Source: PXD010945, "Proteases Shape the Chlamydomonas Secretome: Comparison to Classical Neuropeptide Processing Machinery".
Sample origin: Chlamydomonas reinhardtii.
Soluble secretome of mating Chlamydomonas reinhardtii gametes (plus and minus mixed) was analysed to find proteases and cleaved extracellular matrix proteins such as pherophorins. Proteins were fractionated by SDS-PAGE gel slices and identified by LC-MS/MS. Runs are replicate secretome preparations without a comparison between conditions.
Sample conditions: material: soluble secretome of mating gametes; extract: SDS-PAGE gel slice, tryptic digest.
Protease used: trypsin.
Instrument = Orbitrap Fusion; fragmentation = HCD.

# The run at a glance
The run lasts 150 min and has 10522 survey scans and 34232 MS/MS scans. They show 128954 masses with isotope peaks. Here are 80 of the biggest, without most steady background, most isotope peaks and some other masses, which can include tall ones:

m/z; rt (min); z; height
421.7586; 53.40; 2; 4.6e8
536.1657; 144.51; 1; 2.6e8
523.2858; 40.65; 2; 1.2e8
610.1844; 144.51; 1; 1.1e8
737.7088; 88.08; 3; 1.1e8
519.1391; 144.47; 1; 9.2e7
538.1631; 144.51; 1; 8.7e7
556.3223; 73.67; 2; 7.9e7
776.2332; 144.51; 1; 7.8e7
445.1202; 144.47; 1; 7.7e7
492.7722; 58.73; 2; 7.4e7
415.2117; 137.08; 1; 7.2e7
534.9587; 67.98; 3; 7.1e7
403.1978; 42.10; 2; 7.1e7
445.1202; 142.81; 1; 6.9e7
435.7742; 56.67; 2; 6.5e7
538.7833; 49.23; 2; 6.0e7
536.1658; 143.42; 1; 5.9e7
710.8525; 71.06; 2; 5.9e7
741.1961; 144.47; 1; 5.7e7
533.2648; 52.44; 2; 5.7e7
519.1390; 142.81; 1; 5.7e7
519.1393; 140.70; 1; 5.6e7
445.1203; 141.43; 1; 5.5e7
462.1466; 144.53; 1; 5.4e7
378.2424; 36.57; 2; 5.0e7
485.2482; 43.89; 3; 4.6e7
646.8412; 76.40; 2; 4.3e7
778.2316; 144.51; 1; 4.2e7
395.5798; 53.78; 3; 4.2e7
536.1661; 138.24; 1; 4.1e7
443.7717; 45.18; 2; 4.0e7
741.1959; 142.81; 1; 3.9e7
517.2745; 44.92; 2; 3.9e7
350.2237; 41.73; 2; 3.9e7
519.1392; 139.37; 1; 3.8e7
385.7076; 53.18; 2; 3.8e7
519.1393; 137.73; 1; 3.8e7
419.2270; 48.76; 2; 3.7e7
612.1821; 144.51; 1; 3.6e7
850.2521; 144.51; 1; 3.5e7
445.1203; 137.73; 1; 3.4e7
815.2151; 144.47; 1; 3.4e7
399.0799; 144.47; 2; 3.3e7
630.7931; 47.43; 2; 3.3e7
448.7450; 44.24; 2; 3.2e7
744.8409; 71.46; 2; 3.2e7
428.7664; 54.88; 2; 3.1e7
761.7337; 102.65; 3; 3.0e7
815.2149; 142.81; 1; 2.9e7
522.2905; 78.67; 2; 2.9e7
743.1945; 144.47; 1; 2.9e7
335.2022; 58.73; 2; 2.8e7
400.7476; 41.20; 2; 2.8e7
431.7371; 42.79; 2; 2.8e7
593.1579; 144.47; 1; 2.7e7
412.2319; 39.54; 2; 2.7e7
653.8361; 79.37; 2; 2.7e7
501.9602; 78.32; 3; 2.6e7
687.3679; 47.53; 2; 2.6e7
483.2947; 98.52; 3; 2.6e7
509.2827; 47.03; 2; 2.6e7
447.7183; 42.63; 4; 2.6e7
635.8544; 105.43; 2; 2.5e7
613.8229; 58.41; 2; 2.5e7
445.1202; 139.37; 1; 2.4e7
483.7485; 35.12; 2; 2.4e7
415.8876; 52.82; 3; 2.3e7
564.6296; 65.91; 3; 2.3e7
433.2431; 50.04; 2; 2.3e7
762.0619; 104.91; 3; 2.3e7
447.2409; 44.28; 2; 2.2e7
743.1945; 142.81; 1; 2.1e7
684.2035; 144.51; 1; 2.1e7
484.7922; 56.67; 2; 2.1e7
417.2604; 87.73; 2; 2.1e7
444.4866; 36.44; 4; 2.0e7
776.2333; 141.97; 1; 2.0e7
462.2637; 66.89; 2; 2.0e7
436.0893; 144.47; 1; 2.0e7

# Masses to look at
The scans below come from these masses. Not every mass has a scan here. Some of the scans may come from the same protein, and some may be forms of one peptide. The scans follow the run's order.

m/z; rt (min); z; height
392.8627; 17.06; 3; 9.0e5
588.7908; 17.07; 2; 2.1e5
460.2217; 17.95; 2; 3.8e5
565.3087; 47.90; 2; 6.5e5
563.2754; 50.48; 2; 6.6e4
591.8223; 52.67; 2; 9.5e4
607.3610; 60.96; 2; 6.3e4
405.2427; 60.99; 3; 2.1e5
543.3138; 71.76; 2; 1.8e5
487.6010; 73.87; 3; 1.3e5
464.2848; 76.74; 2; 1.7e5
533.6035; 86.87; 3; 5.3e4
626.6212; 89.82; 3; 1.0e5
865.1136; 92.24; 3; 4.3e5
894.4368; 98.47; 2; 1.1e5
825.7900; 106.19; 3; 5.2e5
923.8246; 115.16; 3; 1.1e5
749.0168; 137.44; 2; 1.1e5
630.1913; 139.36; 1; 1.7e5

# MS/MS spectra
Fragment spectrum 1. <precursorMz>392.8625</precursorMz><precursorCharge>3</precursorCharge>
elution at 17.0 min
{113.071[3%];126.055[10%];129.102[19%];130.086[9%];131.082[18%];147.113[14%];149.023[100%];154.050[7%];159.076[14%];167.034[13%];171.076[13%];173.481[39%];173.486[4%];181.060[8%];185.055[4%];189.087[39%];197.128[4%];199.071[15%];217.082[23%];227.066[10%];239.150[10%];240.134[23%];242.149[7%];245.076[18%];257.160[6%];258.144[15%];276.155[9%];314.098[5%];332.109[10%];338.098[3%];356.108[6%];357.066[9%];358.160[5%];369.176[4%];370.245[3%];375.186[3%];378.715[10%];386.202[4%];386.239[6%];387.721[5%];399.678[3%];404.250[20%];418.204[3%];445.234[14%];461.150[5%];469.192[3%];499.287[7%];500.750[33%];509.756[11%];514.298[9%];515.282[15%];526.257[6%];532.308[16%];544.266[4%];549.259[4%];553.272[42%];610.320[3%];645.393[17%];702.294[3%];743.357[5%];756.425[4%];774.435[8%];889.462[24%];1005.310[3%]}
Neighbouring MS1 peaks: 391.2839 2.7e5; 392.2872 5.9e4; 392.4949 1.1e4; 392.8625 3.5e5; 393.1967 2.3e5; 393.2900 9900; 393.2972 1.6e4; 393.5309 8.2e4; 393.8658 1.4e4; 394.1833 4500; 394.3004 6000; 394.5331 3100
Proposed peptide: ASEDELQKEK
Confidence: 0.99
Source protein: malate dehydrogenase (NADP(+)) (NADP-mdh, Q9FNS5)
Peak annotations: 147.11 is y1, 276.16 is y2, 404.25 is y3, 532.31 is y4, 645.39 is y5, 774.44 is y6, 387.72 is y6^2+, 889.46 is y7, 445.23 is y7^2+, 509.76 is y8^2+, 553.27 is y9^2+, 159.08 is b2, 129.10 is y1-H2O, 130.09 is y1-NH3, 258.14 is y2-H2O, 386.24 is y3-H2O, 514.30 is y4-H2O, 515.28 is y4-NH3, 756.43 is y6-H2O, 378.72 is y6-H2O^2+, 500.75 is y8-H2O^2+, 544.27 is y9-H2O^2+, 131.08 is a2, 189.09 is int. SE-CO, 199.07 is int. SE-H2O, 217.08 is int. SE, 227.07 is int. ED-H2O, 242.15 is int. LQ, 245.08 is int. ED, 257.16 is int. QK, 314.10 is int. SED-H2O, 332.11 is int. SED, 358.16 is int. DEL, 370.25 is int. LQK, 386.20 is int. QKE, 461.15 is int. SEDE, 499.29 is int. ELQK

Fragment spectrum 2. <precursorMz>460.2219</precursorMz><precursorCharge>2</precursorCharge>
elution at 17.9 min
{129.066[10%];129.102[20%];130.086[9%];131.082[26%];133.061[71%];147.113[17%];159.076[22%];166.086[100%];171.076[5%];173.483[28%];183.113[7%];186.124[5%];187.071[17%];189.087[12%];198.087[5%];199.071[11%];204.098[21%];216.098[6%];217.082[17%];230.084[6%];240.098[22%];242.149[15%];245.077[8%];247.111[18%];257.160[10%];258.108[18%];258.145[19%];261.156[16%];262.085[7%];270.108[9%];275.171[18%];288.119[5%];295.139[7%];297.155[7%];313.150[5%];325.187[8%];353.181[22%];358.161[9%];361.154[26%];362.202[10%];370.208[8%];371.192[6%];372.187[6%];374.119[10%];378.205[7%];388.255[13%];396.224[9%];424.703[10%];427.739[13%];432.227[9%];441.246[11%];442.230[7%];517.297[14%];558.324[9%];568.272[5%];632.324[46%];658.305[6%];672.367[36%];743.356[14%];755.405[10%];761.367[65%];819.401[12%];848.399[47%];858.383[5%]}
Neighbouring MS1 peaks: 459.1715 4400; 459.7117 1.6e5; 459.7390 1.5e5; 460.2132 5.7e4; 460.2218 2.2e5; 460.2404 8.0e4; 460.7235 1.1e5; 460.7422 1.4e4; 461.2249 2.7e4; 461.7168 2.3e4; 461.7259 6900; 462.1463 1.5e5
Compared with scan 1, this peptide measures about 257.14 Da lighter. Shared peaks include that scan's b2 and y1. Moved by the same mass, divided by the ion's charge: scan 1's y4 to 275.17 (y2 here), y5 to 388.26 (y3 here), y6 to 517.30 (y4 here), y7 to 632.32 (y5 here), y9^2+ to 424.70 (y7^2+ here).
Proposed peptide: ASEDELQK
Confidence: 0.99
Source protein: malate dehydrogenase (NADP(+)) (NADP-mdh, Q9FNS5)
Peak annotations: 147.11 is y1, 275.17 is y2, 388.26 is y3, 517.30 is y4, 632.32 is y5, 761.37 is y6, 848.40 is y7, 424.70 is y7^2+, 159.08 is b2, 288.12 is b3, 129.10 is y1-H2O, 130.09 is y1-NH3, 257.16 is y2-H2O, 258.15 is y2-NH3, 743.36 is y6-H2O, 270.11 is b3-H2O, 131.08 is a2, 353.18 is int. ELQ-H2O, 358.16 is int. DEL, 371.19 is int. ELQ, 374.12 is int. EDE
Likely interfering peptide: VM[Oxidation]NVPTNK, charge 2, m/z 459.74; its peaks: 247.11 is b2, 261.16 is y2, 361.15 is b3, 362.20 is y3, 558.32 is y5, 672.37 is y6, 819.40 is y7

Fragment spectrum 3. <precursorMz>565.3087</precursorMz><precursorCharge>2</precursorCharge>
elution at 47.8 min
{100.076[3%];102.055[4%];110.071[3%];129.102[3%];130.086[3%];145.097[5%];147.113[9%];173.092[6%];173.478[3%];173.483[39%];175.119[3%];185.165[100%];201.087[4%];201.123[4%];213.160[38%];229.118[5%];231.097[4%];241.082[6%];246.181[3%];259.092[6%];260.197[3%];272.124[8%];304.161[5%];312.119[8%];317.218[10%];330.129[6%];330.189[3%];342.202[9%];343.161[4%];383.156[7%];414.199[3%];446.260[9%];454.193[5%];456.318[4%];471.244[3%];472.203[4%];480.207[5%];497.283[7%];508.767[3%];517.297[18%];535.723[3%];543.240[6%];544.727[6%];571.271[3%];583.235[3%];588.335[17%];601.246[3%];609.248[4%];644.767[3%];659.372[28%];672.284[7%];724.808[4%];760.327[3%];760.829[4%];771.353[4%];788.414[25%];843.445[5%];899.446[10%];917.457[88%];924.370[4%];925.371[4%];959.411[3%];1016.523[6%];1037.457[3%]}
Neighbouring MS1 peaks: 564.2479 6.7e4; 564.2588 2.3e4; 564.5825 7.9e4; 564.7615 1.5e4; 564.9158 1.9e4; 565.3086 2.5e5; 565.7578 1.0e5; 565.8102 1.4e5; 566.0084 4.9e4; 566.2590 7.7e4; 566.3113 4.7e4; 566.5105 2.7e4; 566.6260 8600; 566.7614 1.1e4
Proposed peptide: LVEEAAAEAVK
Confidence: 0.99
Source protein: 6-phosphogluconolactonase (CHLRE_01g034400v5, A0A2K3E6Y0)
Peak annotations: 147.11 is y1, 246.18 is y2, 317.22 is y3, 446.26 is y4, 517.30 is y5, 588.34 is y6, 659.37 is y7, 330.19 is y7^2+, 788.41 is y8, 917.46 is y9, 1016.52 is y10, 508.77 is y10^2+, 213.16 is b2, 342.20 is b3, 471.24 is b4, 129.10 is y1-H2O, 130.09 is y1-NH3, 899.45 is y9-H2O, 185.17 is a2, 173.09 is int. EA-CO, 201.09 is int. EA, 201.12 is int. VE-CO, 229.12 is int. VE, 231.10 is int. EE-CO, 241.08 is int. EE-H2O, 259.09 is int. EE, 272.12 is int. EAA, 312.12 is int. EEA-H2O, 330.13 is int. EEA, 343.16 is int. EAAA, 102.06 is imm(E)

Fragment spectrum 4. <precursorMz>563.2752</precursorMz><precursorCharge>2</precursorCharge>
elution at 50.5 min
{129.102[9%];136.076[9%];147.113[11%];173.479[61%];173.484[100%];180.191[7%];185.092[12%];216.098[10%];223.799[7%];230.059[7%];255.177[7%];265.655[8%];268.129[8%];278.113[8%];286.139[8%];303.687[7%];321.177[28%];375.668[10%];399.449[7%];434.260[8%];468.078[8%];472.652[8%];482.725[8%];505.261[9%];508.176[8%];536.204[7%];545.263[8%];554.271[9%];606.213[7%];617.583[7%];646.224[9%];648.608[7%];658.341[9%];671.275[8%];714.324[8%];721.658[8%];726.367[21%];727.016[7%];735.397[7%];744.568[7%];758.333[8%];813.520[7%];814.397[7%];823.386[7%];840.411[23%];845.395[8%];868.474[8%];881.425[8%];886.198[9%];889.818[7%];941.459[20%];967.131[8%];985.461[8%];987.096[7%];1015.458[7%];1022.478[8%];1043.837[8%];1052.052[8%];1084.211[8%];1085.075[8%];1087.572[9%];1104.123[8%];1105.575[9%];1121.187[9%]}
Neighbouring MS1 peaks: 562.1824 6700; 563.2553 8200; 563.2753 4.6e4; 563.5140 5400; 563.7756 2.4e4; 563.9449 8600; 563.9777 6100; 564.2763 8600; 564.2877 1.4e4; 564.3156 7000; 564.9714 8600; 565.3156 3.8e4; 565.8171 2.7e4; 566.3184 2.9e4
Proposed peptide: [Acetyl]-AATNYELSSK
Confidence: 0.99
Source protein: Eukaryotic translation initiation factor 3 subunit E (CHLRE_12g498100v5, A8JGK5)
Peak annotations: 147.11 is y1, 321.18 is y3, 434.26 is y4, 726.37 is y6, 840.41 is y7, 941.46 is y8, 185.09 is b2, 286.14 is b3, 129.10 is y1-H2O, 823.39 is y7-NH3, 268.13 is b3-H2O, 554.27 is precursor-H2O^2+, 136.08 is imm(Y)

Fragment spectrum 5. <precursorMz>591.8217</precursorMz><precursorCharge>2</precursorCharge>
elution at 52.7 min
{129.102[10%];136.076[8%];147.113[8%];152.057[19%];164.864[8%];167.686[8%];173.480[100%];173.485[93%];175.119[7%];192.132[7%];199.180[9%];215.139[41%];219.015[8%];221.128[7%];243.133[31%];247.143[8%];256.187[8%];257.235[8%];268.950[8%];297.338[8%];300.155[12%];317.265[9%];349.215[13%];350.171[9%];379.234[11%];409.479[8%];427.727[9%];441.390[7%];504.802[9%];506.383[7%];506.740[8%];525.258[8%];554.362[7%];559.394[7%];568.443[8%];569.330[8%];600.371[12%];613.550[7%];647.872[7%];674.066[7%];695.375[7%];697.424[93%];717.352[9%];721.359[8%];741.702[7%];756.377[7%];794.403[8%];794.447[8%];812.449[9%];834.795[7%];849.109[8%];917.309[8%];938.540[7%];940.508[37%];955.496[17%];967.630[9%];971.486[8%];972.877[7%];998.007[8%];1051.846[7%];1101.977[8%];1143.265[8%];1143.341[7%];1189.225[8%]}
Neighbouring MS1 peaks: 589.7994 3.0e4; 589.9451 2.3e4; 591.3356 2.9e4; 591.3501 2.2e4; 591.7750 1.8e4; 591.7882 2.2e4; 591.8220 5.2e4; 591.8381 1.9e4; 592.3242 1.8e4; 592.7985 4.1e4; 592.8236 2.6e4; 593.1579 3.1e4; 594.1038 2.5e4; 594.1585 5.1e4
Proposed peptide: LEGADPPALTAK
Confidence: 0.99
Source protein: Thioredoxin domain-containing protein (CHLRE_04g232602v5, A0A2K3DV02)
Peak annotations: 147.11 is y1, 600.37 is y6, 697.42 is y7, 349.22 is y7^2+, 812.45 is y8, 940.51 is y10, 243.13 is b2, 300.16 is b3, 129.10 is y1-H2O, 794.45 is y8-H2O, 215.14 is a2, 379.23 is int. PPAL

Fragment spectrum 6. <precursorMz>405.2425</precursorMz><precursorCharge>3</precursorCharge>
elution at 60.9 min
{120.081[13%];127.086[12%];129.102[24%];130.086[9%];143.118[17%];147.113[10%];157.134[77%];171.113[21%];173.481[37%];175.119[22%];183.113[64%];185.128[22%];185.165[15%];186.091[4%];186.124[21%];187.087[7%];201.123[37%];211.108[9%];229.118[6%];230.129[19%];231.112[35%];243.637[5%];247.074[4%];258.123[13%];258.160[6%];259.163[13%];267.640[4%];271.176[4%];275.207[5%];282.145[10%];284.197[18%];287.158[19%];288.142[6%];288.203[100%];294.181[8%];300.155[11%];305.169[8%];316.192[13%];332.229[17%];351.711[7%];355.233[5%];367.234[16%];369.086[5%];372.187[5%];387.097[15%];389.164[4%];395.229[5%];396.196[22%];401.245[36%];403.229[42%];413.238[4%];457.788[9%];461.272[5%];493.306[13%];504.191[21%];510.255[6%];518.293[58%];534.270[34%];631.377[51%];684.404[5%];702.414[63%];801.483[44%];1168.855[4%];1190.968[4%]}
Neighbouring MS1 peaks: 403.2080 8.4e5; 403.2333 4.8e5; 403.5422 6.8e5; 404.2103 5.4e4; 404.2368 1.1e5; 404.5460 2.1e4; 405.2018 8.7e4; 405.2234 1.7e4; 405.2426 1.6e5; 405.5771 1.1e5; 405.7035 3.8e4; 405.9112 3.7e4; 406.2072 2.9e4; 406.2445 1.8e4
Proposed peptide: EVAIVALGEGKK
Confidence: 0.99
Source protein: 6-phosphogluconolactonase (CHLRE_01g034400v5, A0A2K3E6Y0)
Peak annotations: 147.11 is y1, 275.21 is y2, 332.23 is y3, 461.27 is y4, 518.29 is y5, 631.38 is y6, 316.19 is y6^2+, 702.41 is y7, 351.71 is y7^2+, 801.48 is y8, 401.25 is y8^2+, 457.79 is y9^2+, 493.31 is y10^2+, 229.12 is b2, 300.16 is b3, 413.24 is b4, 129.10 is y1-H2O, 130.09 is y1-NH3, 684.40 is y7-H2O, 211.11 is b2-H2O, 282.15 is b3-H2O, 395.23 is b4-H2O, 201.12 is a2, 284.20 is int. VAI, 355.23 is int. AIVA, 372.19 is int. GEGK

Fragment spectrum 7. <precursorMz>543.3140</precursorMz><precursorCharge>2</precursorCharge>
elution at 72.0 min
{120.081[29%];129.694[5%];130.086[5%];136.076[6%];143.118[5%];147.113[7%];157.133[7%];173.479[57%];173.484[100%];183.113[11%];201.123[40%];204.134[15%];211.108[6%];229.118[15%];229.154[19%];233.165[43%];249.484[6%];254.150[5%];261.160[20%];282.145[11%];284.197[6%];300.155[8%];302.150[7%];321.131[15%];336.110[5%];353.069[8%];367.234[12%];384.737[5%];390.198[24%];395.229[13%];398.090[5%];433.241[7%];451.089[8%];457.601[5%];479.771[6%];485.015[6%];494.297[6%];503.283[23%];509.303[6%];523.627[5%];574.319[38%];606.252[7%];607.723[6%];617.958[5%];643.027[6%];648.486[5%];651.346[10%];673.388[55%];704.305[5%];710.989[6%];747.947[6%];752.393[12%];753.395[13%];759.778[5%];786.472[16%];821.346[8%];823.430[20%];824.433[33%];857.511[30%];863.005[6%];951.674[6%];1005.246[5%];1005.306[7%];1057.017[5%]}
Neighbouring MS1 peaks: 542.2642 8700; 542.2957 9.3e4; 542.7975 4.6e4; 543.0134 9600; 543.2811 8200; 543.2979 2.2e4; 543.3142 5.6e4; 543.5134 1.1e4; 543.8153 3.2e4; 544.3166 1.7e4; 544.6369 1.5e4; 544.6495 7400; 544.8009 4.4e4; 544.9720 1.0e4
Relative to scan 6, this peptide measures about 128.09 Da lighter. The peaks in common include scan 6's b2, b3 and y1. Moved by the same mass: that scan's y3 to 204.13 (y2 here), y5 to 390.20 (y4 here), y6 to 503.28 (y5 here), y7 to 574.32 (y6 here), y8 to 673.39 (y7 here).
Proposed peptide: EVAIVALGEGK
Confidence: 0.99
Source protein: 6-phosphogluconolactonase (CHLRE_01g034400v5, A0A2K3E6Y0)
Peak annotations: 147.11 is y1, 204.13 is y2, 390.20 is y4, 503.28 is y5, 574.32 is y6, 673.39 is y7, 786.47 is y8, 857.51 is y9, 229.12 is b2, 300.16 is b3, 130.09 is y1-NH3, 384.74 is y8-H2O^2+, 211.11 is b2-H2O, 282.15 is b3-H2O, 395.23 is b4-H2O, 494.30 is b5-H2O, 201.12 is a2, 284.20 is int. VAI
Likely interfering peptide: LFATFATNAK, charge 2, m/z 542.30; its peaks: 261.16 is b2, 433.24 is b4, 651.35 is b6, 752.39 is b7, 823.43 is y8

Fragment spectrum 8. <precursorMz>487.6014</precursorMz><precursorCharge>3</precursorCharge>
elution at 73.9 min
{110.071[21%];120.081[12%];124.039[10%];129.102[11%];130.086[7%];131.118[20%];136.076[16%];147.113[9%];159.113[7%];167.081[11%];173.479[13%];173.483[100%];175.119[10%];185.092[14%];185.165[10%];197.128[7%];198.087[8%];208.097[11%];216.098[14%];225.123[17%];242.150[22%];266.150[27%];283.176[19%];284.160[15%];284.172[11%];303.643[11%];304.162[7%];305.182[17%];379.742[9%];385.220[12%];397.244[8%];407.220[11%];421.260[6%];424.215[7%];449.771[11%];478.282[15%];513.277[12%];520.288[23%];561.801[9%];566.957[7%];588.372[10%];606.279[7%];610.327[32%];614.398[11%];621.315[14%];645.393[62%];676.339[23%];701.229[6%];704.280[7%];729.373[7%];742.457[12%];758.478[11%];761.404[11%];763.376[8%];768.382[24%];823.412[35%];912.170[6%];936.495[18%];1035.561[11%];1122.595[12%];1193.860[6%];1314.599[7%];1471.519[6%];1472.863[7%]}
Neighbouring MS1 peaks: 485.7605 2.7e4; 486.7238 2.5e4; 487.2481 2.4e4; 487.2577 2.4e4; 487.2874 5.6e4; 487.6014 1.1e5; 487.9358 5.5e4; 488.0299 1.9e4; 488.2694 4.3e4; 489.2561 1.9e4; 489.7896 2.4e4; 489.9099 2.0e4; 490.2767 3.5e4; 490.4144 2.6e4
Proposed peptide: IQPSVLFYQTHK
Confidence: 0.99
Source protein: USP domain-containing protein (CHLRE_12g508250v5, A0A2K3D2Q9)
Peak annotations: 147.11 is y1, 284.17 is y2, 385.22 is y3, 513.28 is y4, 676.34 is y5, 823.41 is y6, 936.50 is y7, 1035.56 is y8, 1122.60 is y9, 561.80 is y9^2+, 610.33 is y10^2+, 407.22 is y10^3+, 242.15 is b2, 129.10 is y1-H2O, 130.09 is y1-NH3, 225.12 is b2-NH3, 266.15 is int. PSV-H2O, 284.16 is int. PSV, 397.24 is int. PSVL, 110.07 is imm(H), 120.08 is imm(F), 136.08 is imm(Y)

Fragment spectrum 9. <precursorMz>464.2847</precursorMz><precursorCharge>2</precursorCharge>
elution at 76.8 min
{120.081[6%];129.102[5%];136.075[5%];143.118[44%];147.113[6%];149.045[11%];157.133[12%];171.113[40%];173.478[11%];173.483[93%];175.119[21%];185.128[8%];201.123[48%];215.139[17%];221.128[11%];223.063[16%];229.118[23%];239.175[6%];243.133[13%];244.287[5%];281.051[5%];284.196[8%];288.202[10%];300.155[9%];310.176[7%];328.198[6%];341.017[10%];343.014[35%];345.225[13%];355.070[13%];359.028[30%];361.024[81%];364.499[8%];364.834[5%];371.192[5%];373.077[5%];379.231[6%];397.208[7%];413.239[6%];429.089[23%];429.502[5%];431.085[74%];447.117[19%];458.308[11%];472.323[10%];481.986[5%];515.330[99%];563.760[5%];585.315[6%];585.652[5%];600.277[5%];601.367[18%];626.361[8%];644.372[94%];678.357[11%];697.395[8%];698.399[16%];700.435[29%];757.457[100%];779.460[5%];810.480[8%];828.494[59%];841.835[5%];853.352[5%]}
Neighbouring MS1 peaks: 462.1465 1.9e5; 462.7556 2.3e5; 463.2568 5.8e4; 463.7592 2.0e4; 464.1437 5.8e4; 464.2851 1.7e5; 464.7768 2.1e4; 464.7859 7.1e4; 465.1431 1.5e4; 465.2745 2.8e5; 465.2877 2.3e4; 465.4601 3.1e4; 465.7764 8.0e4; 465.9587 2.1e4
Proposed peptide: VALEGLGIR
Confidence: 0.99
Source protein: USP domain-containing protein (CHLRE_12g508250v5, A0A2K3D2Q9)
Peak annotations: 175.12 is y1, 288.20 is y2, 345.23 is y3, 458.31 is y4, 515.33 is y5, 644.37 is y6, 757.46 is y7, 379.23 is y7^2+, 828.49 is y8, 171.11 is b2, 284.20 is b3, 413.24 is b4, 328.20 is y3-NH3, 626.36 is y6-H2O, 810.48 is y8-H2O, 143.12 is a2, 157.13 is int. AL-CO, 185.13 is int. AL, 215.14 is int. LE-CO, 243.13 is int. LE, 300.16 is int. LEG, 371.19 is int. ALEG

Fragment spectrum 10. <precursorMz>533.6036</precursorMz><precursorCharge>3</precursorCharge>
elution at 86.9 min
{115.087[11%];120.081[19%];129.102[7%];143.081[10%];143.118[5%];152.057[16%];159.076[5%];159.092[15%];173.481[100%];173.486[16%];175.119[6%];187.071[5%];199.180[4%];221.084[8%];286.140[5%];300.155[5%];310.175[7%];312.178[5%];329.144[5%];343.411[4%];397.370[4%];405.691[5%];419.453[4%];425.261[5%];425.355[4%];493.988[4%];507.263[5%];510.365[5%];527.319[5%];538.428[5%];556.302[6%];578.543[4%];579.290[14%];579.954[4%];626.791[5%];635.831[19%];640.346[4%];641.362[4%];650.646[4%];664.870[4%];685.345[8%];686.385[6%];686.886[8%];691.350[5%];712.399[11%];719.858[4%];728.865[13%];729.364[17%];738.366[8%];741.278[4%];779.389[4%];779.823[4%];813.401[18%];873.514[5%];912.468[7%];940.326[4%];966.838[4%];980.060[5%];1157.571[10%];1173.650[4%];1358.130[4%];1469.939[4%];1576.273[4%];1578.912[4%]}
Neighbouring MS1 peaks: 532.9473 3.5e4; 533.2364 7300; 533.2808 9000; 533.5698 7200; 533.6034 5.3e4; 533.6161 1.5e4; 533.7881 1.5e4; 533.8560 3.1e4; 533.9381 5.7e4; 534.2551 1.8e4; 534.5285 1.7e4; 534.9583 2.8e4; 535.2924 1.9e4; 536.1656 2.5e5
Proposed peptide: AAGELGSTVQEMLHR
Confidence: 0.99
Source protein: Thioredoxin domain-containing protein (CHLRE_04g232602v5, A0A2K3DV02)
Peak annotations: 175.12 is y1, 312.18 is y2, 425.26 is y3, 556.30 is y4, 685.35 is y5, 813.40 is y6, 912.47 is y7, 507.26 is y8^2+, 1157.57 is y10, 579.29 is y10^2+, 635.83 is y11^2+, 728.87 is y13^2+, 143.08 is b2, 329.14 is b4, 691.35 is y12-H2O^2+, 719.86 is y13-H2O^2+, 115.09 is a2, 300.16 is int. GEL, 729.36 is y13^2+ isotope
Likely interfering peptide: KGVELNAFGLEEYK, charge 3, m/z 532.95; its peaks: 310.18 is y2, 527.32 is b5, 641.36 is b6, 712.40 is b7, 738.37 is y6

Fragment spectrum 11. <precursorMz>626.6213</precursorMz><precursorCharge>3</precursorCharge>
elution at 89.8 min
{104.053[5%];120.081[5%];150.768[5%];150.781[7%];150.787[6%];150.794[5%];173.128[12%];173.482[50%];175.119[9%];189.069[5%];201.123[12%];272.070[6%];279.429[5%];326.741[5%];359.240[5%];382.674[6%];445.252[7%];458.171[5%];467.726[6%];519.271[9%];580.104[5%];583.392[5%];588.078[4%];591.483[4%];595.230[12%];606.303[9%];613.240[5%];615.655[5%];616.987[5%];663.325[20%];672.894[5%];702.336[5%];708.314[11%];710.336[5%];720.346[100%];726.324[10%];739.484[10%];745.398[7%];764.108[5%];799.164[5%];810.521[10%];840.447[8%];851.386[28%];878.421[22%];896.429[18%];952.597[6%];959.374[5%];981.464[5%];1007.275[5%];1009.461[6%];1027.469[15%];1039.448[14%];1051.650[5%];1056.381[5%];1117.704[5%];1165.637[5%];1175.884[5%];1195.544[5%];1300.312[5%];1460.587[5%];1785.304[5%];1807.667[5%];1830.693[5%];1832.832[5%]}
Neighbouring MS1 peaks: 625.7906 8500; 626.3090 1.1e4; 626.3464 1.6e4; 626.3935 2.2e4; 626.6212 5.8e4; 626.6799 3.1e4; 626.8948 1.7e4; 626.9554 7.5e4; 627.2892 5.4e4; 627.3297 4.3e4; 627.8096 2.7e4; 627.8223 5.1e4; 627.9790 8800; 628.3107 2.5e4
Proposed peptide: EC[Carbamidomethyl]VSHLIGMMGGSC[Carbamidomethyl]ALR
Confidence: 0.99
Source protein: malate dehydrogenase (NADP(+)) (NADP-mdh, Q9FNS5)
Peak annotations: 175.12 is y1, 359.24 is y3, 519.27 is y4, 606.30 is y5, 663.33 is y6, 720.35 is y7, 851.39 is y8, 1039.45 is y10, 613.24 is b5, 726.32 is b6, 896.43 is b8, 1027.47 is b9, 702.34 is y7-H2O, 272.07 is b2-H2O, 458.17 is b4-H2O, 595.23 is b5-H2O, 708.31 is b6-H2O, 878.42 is b8-H2O, 1009.46 is b9-H2O, 189.07 is int. GM, 104.05 is imm(M)

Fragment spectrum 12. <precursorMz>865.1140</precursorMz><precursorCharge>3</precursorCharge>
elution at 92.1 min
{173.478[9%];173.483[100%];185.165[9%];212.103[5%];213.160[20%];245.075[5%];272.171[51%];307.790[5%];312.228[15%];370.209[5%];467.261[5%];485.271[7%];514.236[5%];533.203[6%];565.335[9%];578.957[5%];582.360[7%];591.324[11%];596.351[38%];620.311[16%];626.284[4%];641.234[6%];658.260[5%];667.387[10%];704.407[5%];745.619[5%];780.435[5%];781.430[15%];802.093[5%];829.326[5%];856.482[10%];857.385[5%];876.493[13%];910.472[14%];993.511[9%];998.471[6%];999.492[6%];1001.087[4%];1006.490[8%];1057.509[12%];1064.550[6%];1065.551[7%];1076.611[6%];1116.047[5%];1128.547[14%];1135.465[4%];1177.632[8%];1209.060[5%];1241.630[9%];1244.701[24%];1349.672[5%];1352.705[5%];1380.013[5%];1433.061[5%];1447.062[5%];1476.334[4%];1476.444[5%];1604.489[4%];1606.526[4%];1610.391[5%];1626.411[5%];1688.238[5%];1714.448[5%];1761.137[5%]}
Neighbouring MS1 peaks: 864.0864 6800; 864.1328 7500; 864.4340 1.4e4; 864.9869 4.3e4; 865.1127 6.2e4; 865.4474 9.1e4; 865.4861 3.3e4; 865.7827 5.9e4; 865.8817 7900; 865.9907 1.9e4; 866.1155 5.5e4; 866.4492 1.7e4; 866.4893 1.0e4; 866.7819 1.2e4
Proposed peptide: VLVVGNPC[Carbamidomethyl]NTNALIAM[Oxidation]ENAPNIPR
Confidence: 0.90
Source protein: malate dehydrogenase (NADP(+)) (NADP-mdh, Q9FNS5)
Peak annotations: 272.17 is y2, 596.35 is y5, 667.39 is y6, 781.43 is y7, 910.47 is y8, 1057.51 is y9, 1128.55 is y10, 1241.63 is y11, 1006.49 is y18^2+, 213.16 is b2, 312.23 is b3, 582.36 is b6, 1352.71 is b13, 993.51 is y9-CH4SO, 1064.55 is y10-CH4SO, 1177.63 is y11-CH4SO, 565.34 is b6-NH3, 185.17 is a2, 370.21 is int. VVGN, 658.26 is int. PC[Carbamidomethyl]NTNA, 1065.55 is y10-CH4SO isotope

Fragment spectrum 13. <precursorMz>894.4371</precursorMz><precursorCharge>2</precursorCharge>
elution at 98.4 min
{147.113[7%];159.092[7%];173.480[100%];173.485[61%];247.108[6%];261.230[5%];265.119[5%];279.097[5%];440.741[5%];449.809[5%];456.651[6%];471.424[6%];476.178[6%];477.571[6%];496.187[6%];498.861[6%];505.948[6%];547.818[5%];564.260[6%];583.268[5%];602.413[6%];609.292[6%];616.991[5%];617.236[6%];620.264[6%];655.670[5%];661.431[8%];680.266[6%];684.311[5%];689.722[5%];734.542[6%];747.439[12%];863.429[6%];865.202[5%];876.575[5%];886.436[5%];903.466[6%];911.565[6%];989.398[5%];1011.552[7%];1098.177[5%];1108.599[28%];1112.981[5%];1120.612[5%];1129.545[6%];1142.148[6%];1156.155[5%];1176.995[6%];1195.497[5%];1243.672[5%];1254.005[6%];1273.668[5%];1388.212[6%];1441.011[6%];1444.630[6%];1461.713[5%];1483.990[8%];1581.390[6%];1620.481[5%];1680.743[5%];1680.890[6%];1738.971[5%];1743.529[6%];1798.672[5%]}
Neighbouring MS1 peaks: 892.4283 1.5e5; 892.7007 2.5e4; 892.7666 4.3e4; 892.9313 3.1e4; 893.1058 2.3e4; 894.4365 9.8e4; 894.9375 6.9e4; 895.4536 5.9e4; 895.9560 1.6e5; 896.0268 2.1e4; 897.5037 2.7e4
Proposed peptide: EYSNWPTYPQLYVK
Confidence: 0.80
Not ruled out: anything else (confidence 0.20)
Source protein: Thioredoxin domain-containing protein (CHLRE_04g232602v5, A0A2K3DV02), if the peptide is right
Peak annotations: 147.11 is y1, 747.44 is y6, 1011.55 is y8, 1108.60 is y9, 680.27 is b5, 476.18 is b4-H2O, 265.12 is a2, 159.09 is imm(W)

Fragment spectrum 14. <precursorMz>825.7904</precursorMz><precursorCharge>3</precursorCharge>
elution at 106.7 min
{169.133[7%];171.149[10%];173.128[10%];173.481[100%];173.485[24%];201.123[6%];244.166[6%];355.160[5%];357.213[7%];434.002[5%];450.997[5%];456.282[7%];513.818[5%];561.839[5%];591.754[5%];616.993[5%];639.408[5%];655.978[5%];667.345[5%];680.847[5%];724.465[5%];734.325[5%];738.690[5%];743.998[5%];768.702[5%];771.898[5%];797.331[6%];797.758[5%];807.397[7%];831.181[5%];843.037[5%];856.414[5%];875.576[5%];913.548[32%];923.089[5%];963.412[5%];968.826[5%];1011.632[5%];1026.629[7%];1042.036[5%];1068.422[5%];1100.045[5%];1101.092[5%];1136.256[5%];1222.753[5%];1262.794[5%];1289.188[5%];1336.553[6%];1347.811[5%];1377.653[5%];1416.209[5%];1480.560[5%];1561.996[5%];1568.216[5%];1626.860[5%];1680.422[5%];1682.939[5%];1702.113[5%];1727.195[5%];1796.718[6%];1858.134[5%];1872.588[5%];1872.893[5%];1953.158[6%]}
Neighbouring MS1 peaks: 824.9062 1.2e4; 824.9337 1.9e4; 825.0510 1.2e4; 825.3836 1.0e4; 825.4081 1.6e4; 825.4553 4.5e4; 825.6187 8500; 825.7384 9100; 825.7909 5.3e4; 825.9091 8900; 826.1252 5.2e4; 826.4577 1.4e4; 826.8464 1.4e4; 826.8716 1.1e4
Proposed peptide: no confident match

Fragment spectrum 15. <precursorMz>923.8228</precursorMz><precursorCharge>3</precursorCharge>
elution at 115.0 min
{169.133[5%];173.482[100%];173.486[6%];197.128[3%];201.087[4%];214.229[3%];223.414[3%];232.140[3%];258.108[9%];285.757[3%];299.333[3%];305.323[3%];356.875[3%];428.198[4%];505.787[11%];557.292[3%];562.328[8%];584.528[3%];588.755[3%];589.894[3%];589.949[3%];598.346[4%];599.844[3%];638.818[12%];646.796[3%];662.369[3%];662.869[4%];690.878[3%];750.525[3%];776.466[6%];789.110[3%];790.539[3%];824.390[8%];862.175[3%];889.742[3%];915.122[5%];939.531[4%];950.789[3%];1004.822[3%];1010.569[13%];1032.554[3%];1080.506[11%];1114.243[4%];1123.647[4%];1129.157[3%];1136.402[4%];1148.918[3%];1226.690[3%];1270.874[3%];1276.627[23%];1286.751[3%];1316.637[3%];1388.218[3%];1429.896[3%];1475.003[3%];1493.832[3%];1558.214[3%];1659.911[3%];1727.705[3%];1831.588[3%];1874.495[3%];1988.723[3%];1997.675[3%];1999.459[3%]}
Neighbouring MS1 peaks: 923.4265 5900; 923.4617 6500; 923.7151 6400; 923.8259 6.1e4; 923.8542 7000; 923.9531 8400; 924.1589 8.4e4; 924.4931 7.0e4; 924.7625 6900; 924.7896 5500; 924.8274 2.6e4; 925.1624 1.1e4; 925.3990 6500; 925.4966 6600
Proposed peptide: VPIPAAQVYAIAEGLPVGQAATQYEGR
Confidence: 0.90
Source protein: 6-phosphogluconolactonase (CHLRE_01g034400v5, A0A2K3E6Y0)
Peak annotations: 232.14 is y2, 824.39 is y7, 1080.51 is y10, 1276.63 is y12, 638.82 is y12^2+, 197.13 is b2, 776.47 is b8, 939.53 is b9, 1010.57 is b10, 1123.65 is b11, 1493.83 is b15, 169.13 is a2, 258.11 is int. AEG

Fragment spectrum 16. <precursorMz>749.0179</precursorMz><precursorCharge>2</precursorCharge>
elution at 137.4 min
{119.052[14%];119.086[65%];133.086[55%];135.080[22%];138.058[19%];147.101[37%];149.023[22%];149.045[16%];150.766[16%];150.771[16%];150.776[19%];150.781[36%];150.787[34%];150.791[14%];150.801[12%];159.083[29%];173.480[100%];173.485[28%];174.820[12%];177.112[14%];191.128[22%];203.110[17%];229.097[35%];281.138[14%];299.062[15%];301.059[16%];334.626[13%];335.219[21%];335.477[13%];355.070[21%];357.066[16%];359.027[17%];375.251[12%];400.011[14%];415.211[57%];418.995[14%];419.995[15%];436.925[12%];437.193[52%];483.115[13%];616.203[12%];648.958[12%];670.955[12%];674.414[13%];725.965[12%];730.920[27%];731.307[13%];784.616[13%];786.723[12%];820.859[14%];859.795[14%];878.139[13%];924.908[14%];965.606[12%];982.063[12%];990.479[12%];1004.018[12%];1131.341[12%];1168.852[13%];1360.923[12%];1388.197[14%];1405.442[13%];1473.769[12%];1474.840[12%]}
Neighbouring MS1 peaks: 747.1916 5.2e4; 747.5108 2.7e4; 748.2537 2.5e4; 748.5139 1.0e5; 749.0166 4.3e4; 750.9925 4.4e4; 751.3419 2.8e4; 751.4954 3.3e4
Proposed peptide: unknown

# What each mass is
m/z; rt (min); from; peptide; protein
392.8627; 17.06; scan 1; ASEDELQKEK; NADP-mdh
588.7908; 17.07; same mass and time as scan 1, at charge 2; ASEDELQKEK; NADP-mdh
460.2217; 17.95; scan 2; ASEDELQK; NADP-mdh
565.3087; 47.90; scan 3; LVEEAAAEAVK; 6-phosphogluconolactonase (A0A2K3E6Y0)
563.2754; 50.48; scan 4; [Acetyl]-AATNYELSSK; Eukaryotic translation initiation factor 3 subunit E (A8JGK5)
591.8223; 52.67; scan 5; LEGADPPALTAK; Thioredoxin domain-containing protein (A0A2K3DV02)
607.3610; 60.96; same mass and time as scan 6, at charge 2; EVAIVALGEGKK; 6-phosphogluconolactonase (A0A2K3E6Y0)
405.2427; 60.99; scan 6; EVAIVALGEGKK; 6-phosphogluconolactonase (A0A2K3E6Y0)
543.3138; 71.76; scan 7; EVAIVALGEGK; 6-phosphogluconolactonase (A0A2K3E6Y0)
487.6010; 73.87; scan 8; IQPSVLFYQTHK; USP domain-containing protein (A0A2K3D2Q9)
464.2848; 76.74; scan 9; VALEGLGIR; USP domain-containing protein (A0A2K3D2Q9)
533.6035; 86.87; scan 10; AAGELGSTVQEMLHR; Thioredoxin domain-containing protein (A0A2K3DV02)
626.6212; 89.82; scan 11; EC[Carbamidomethyl]VSHLIGMMGGSC[Carbamidomethyl]ALR; NADP-mdh
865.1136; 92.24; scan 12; VLVVGNPC[Carbamidomethyl]NTNALIAM[Oxidation]ENAPNIPR; NADP-mdh
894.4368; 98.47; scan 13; EYSNWPTYPQLYVK (uncertain); Thioredoxin domain-containing protein (A0A2K3DV02), if the peptide is right
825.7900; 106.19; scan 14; unknown; -
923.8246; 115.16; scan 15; VPIPAAQVYAIAEGLPVGQAATQYEGR; 6-phosphogluconolactonase (A0A2K3E6Y0)
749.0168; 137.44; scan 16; unknown; -
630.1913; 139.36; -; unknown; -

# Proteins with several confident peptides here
- Scans 1, 2, 11 and 12: 4 peptides of malate dehydrogenase (NADP(+)) (NADP-mdh, Q9FNS5). These scans cover residues 192-215 and 378-404 of its 415 residues.
- Scans 3, 6, 7 and 15: 4 peptides of 6-phosphogluconolactonase (CHLRE_01g034400v5, A0A2K3E6Y0). These scans cover residues 129-139, 201-227 and 303-314 of its 370 residues.
- Scans 5 and 10: 2 peptides of Thioredoxin domain-containing protein (CHLRE_04g232602v5, A0A2K3DV02). These scans cover residues 88-99 and 370-384 of its 388 residues. Scan 13 may belong here too.
- Scans 8 and 9: 2 peptides of USP domain-containing protein (CHLRE_12g508250v5, A0A2K3D2Q9). These scans cover residues 2307-2315 and 2563-2574 of its 2580 residues.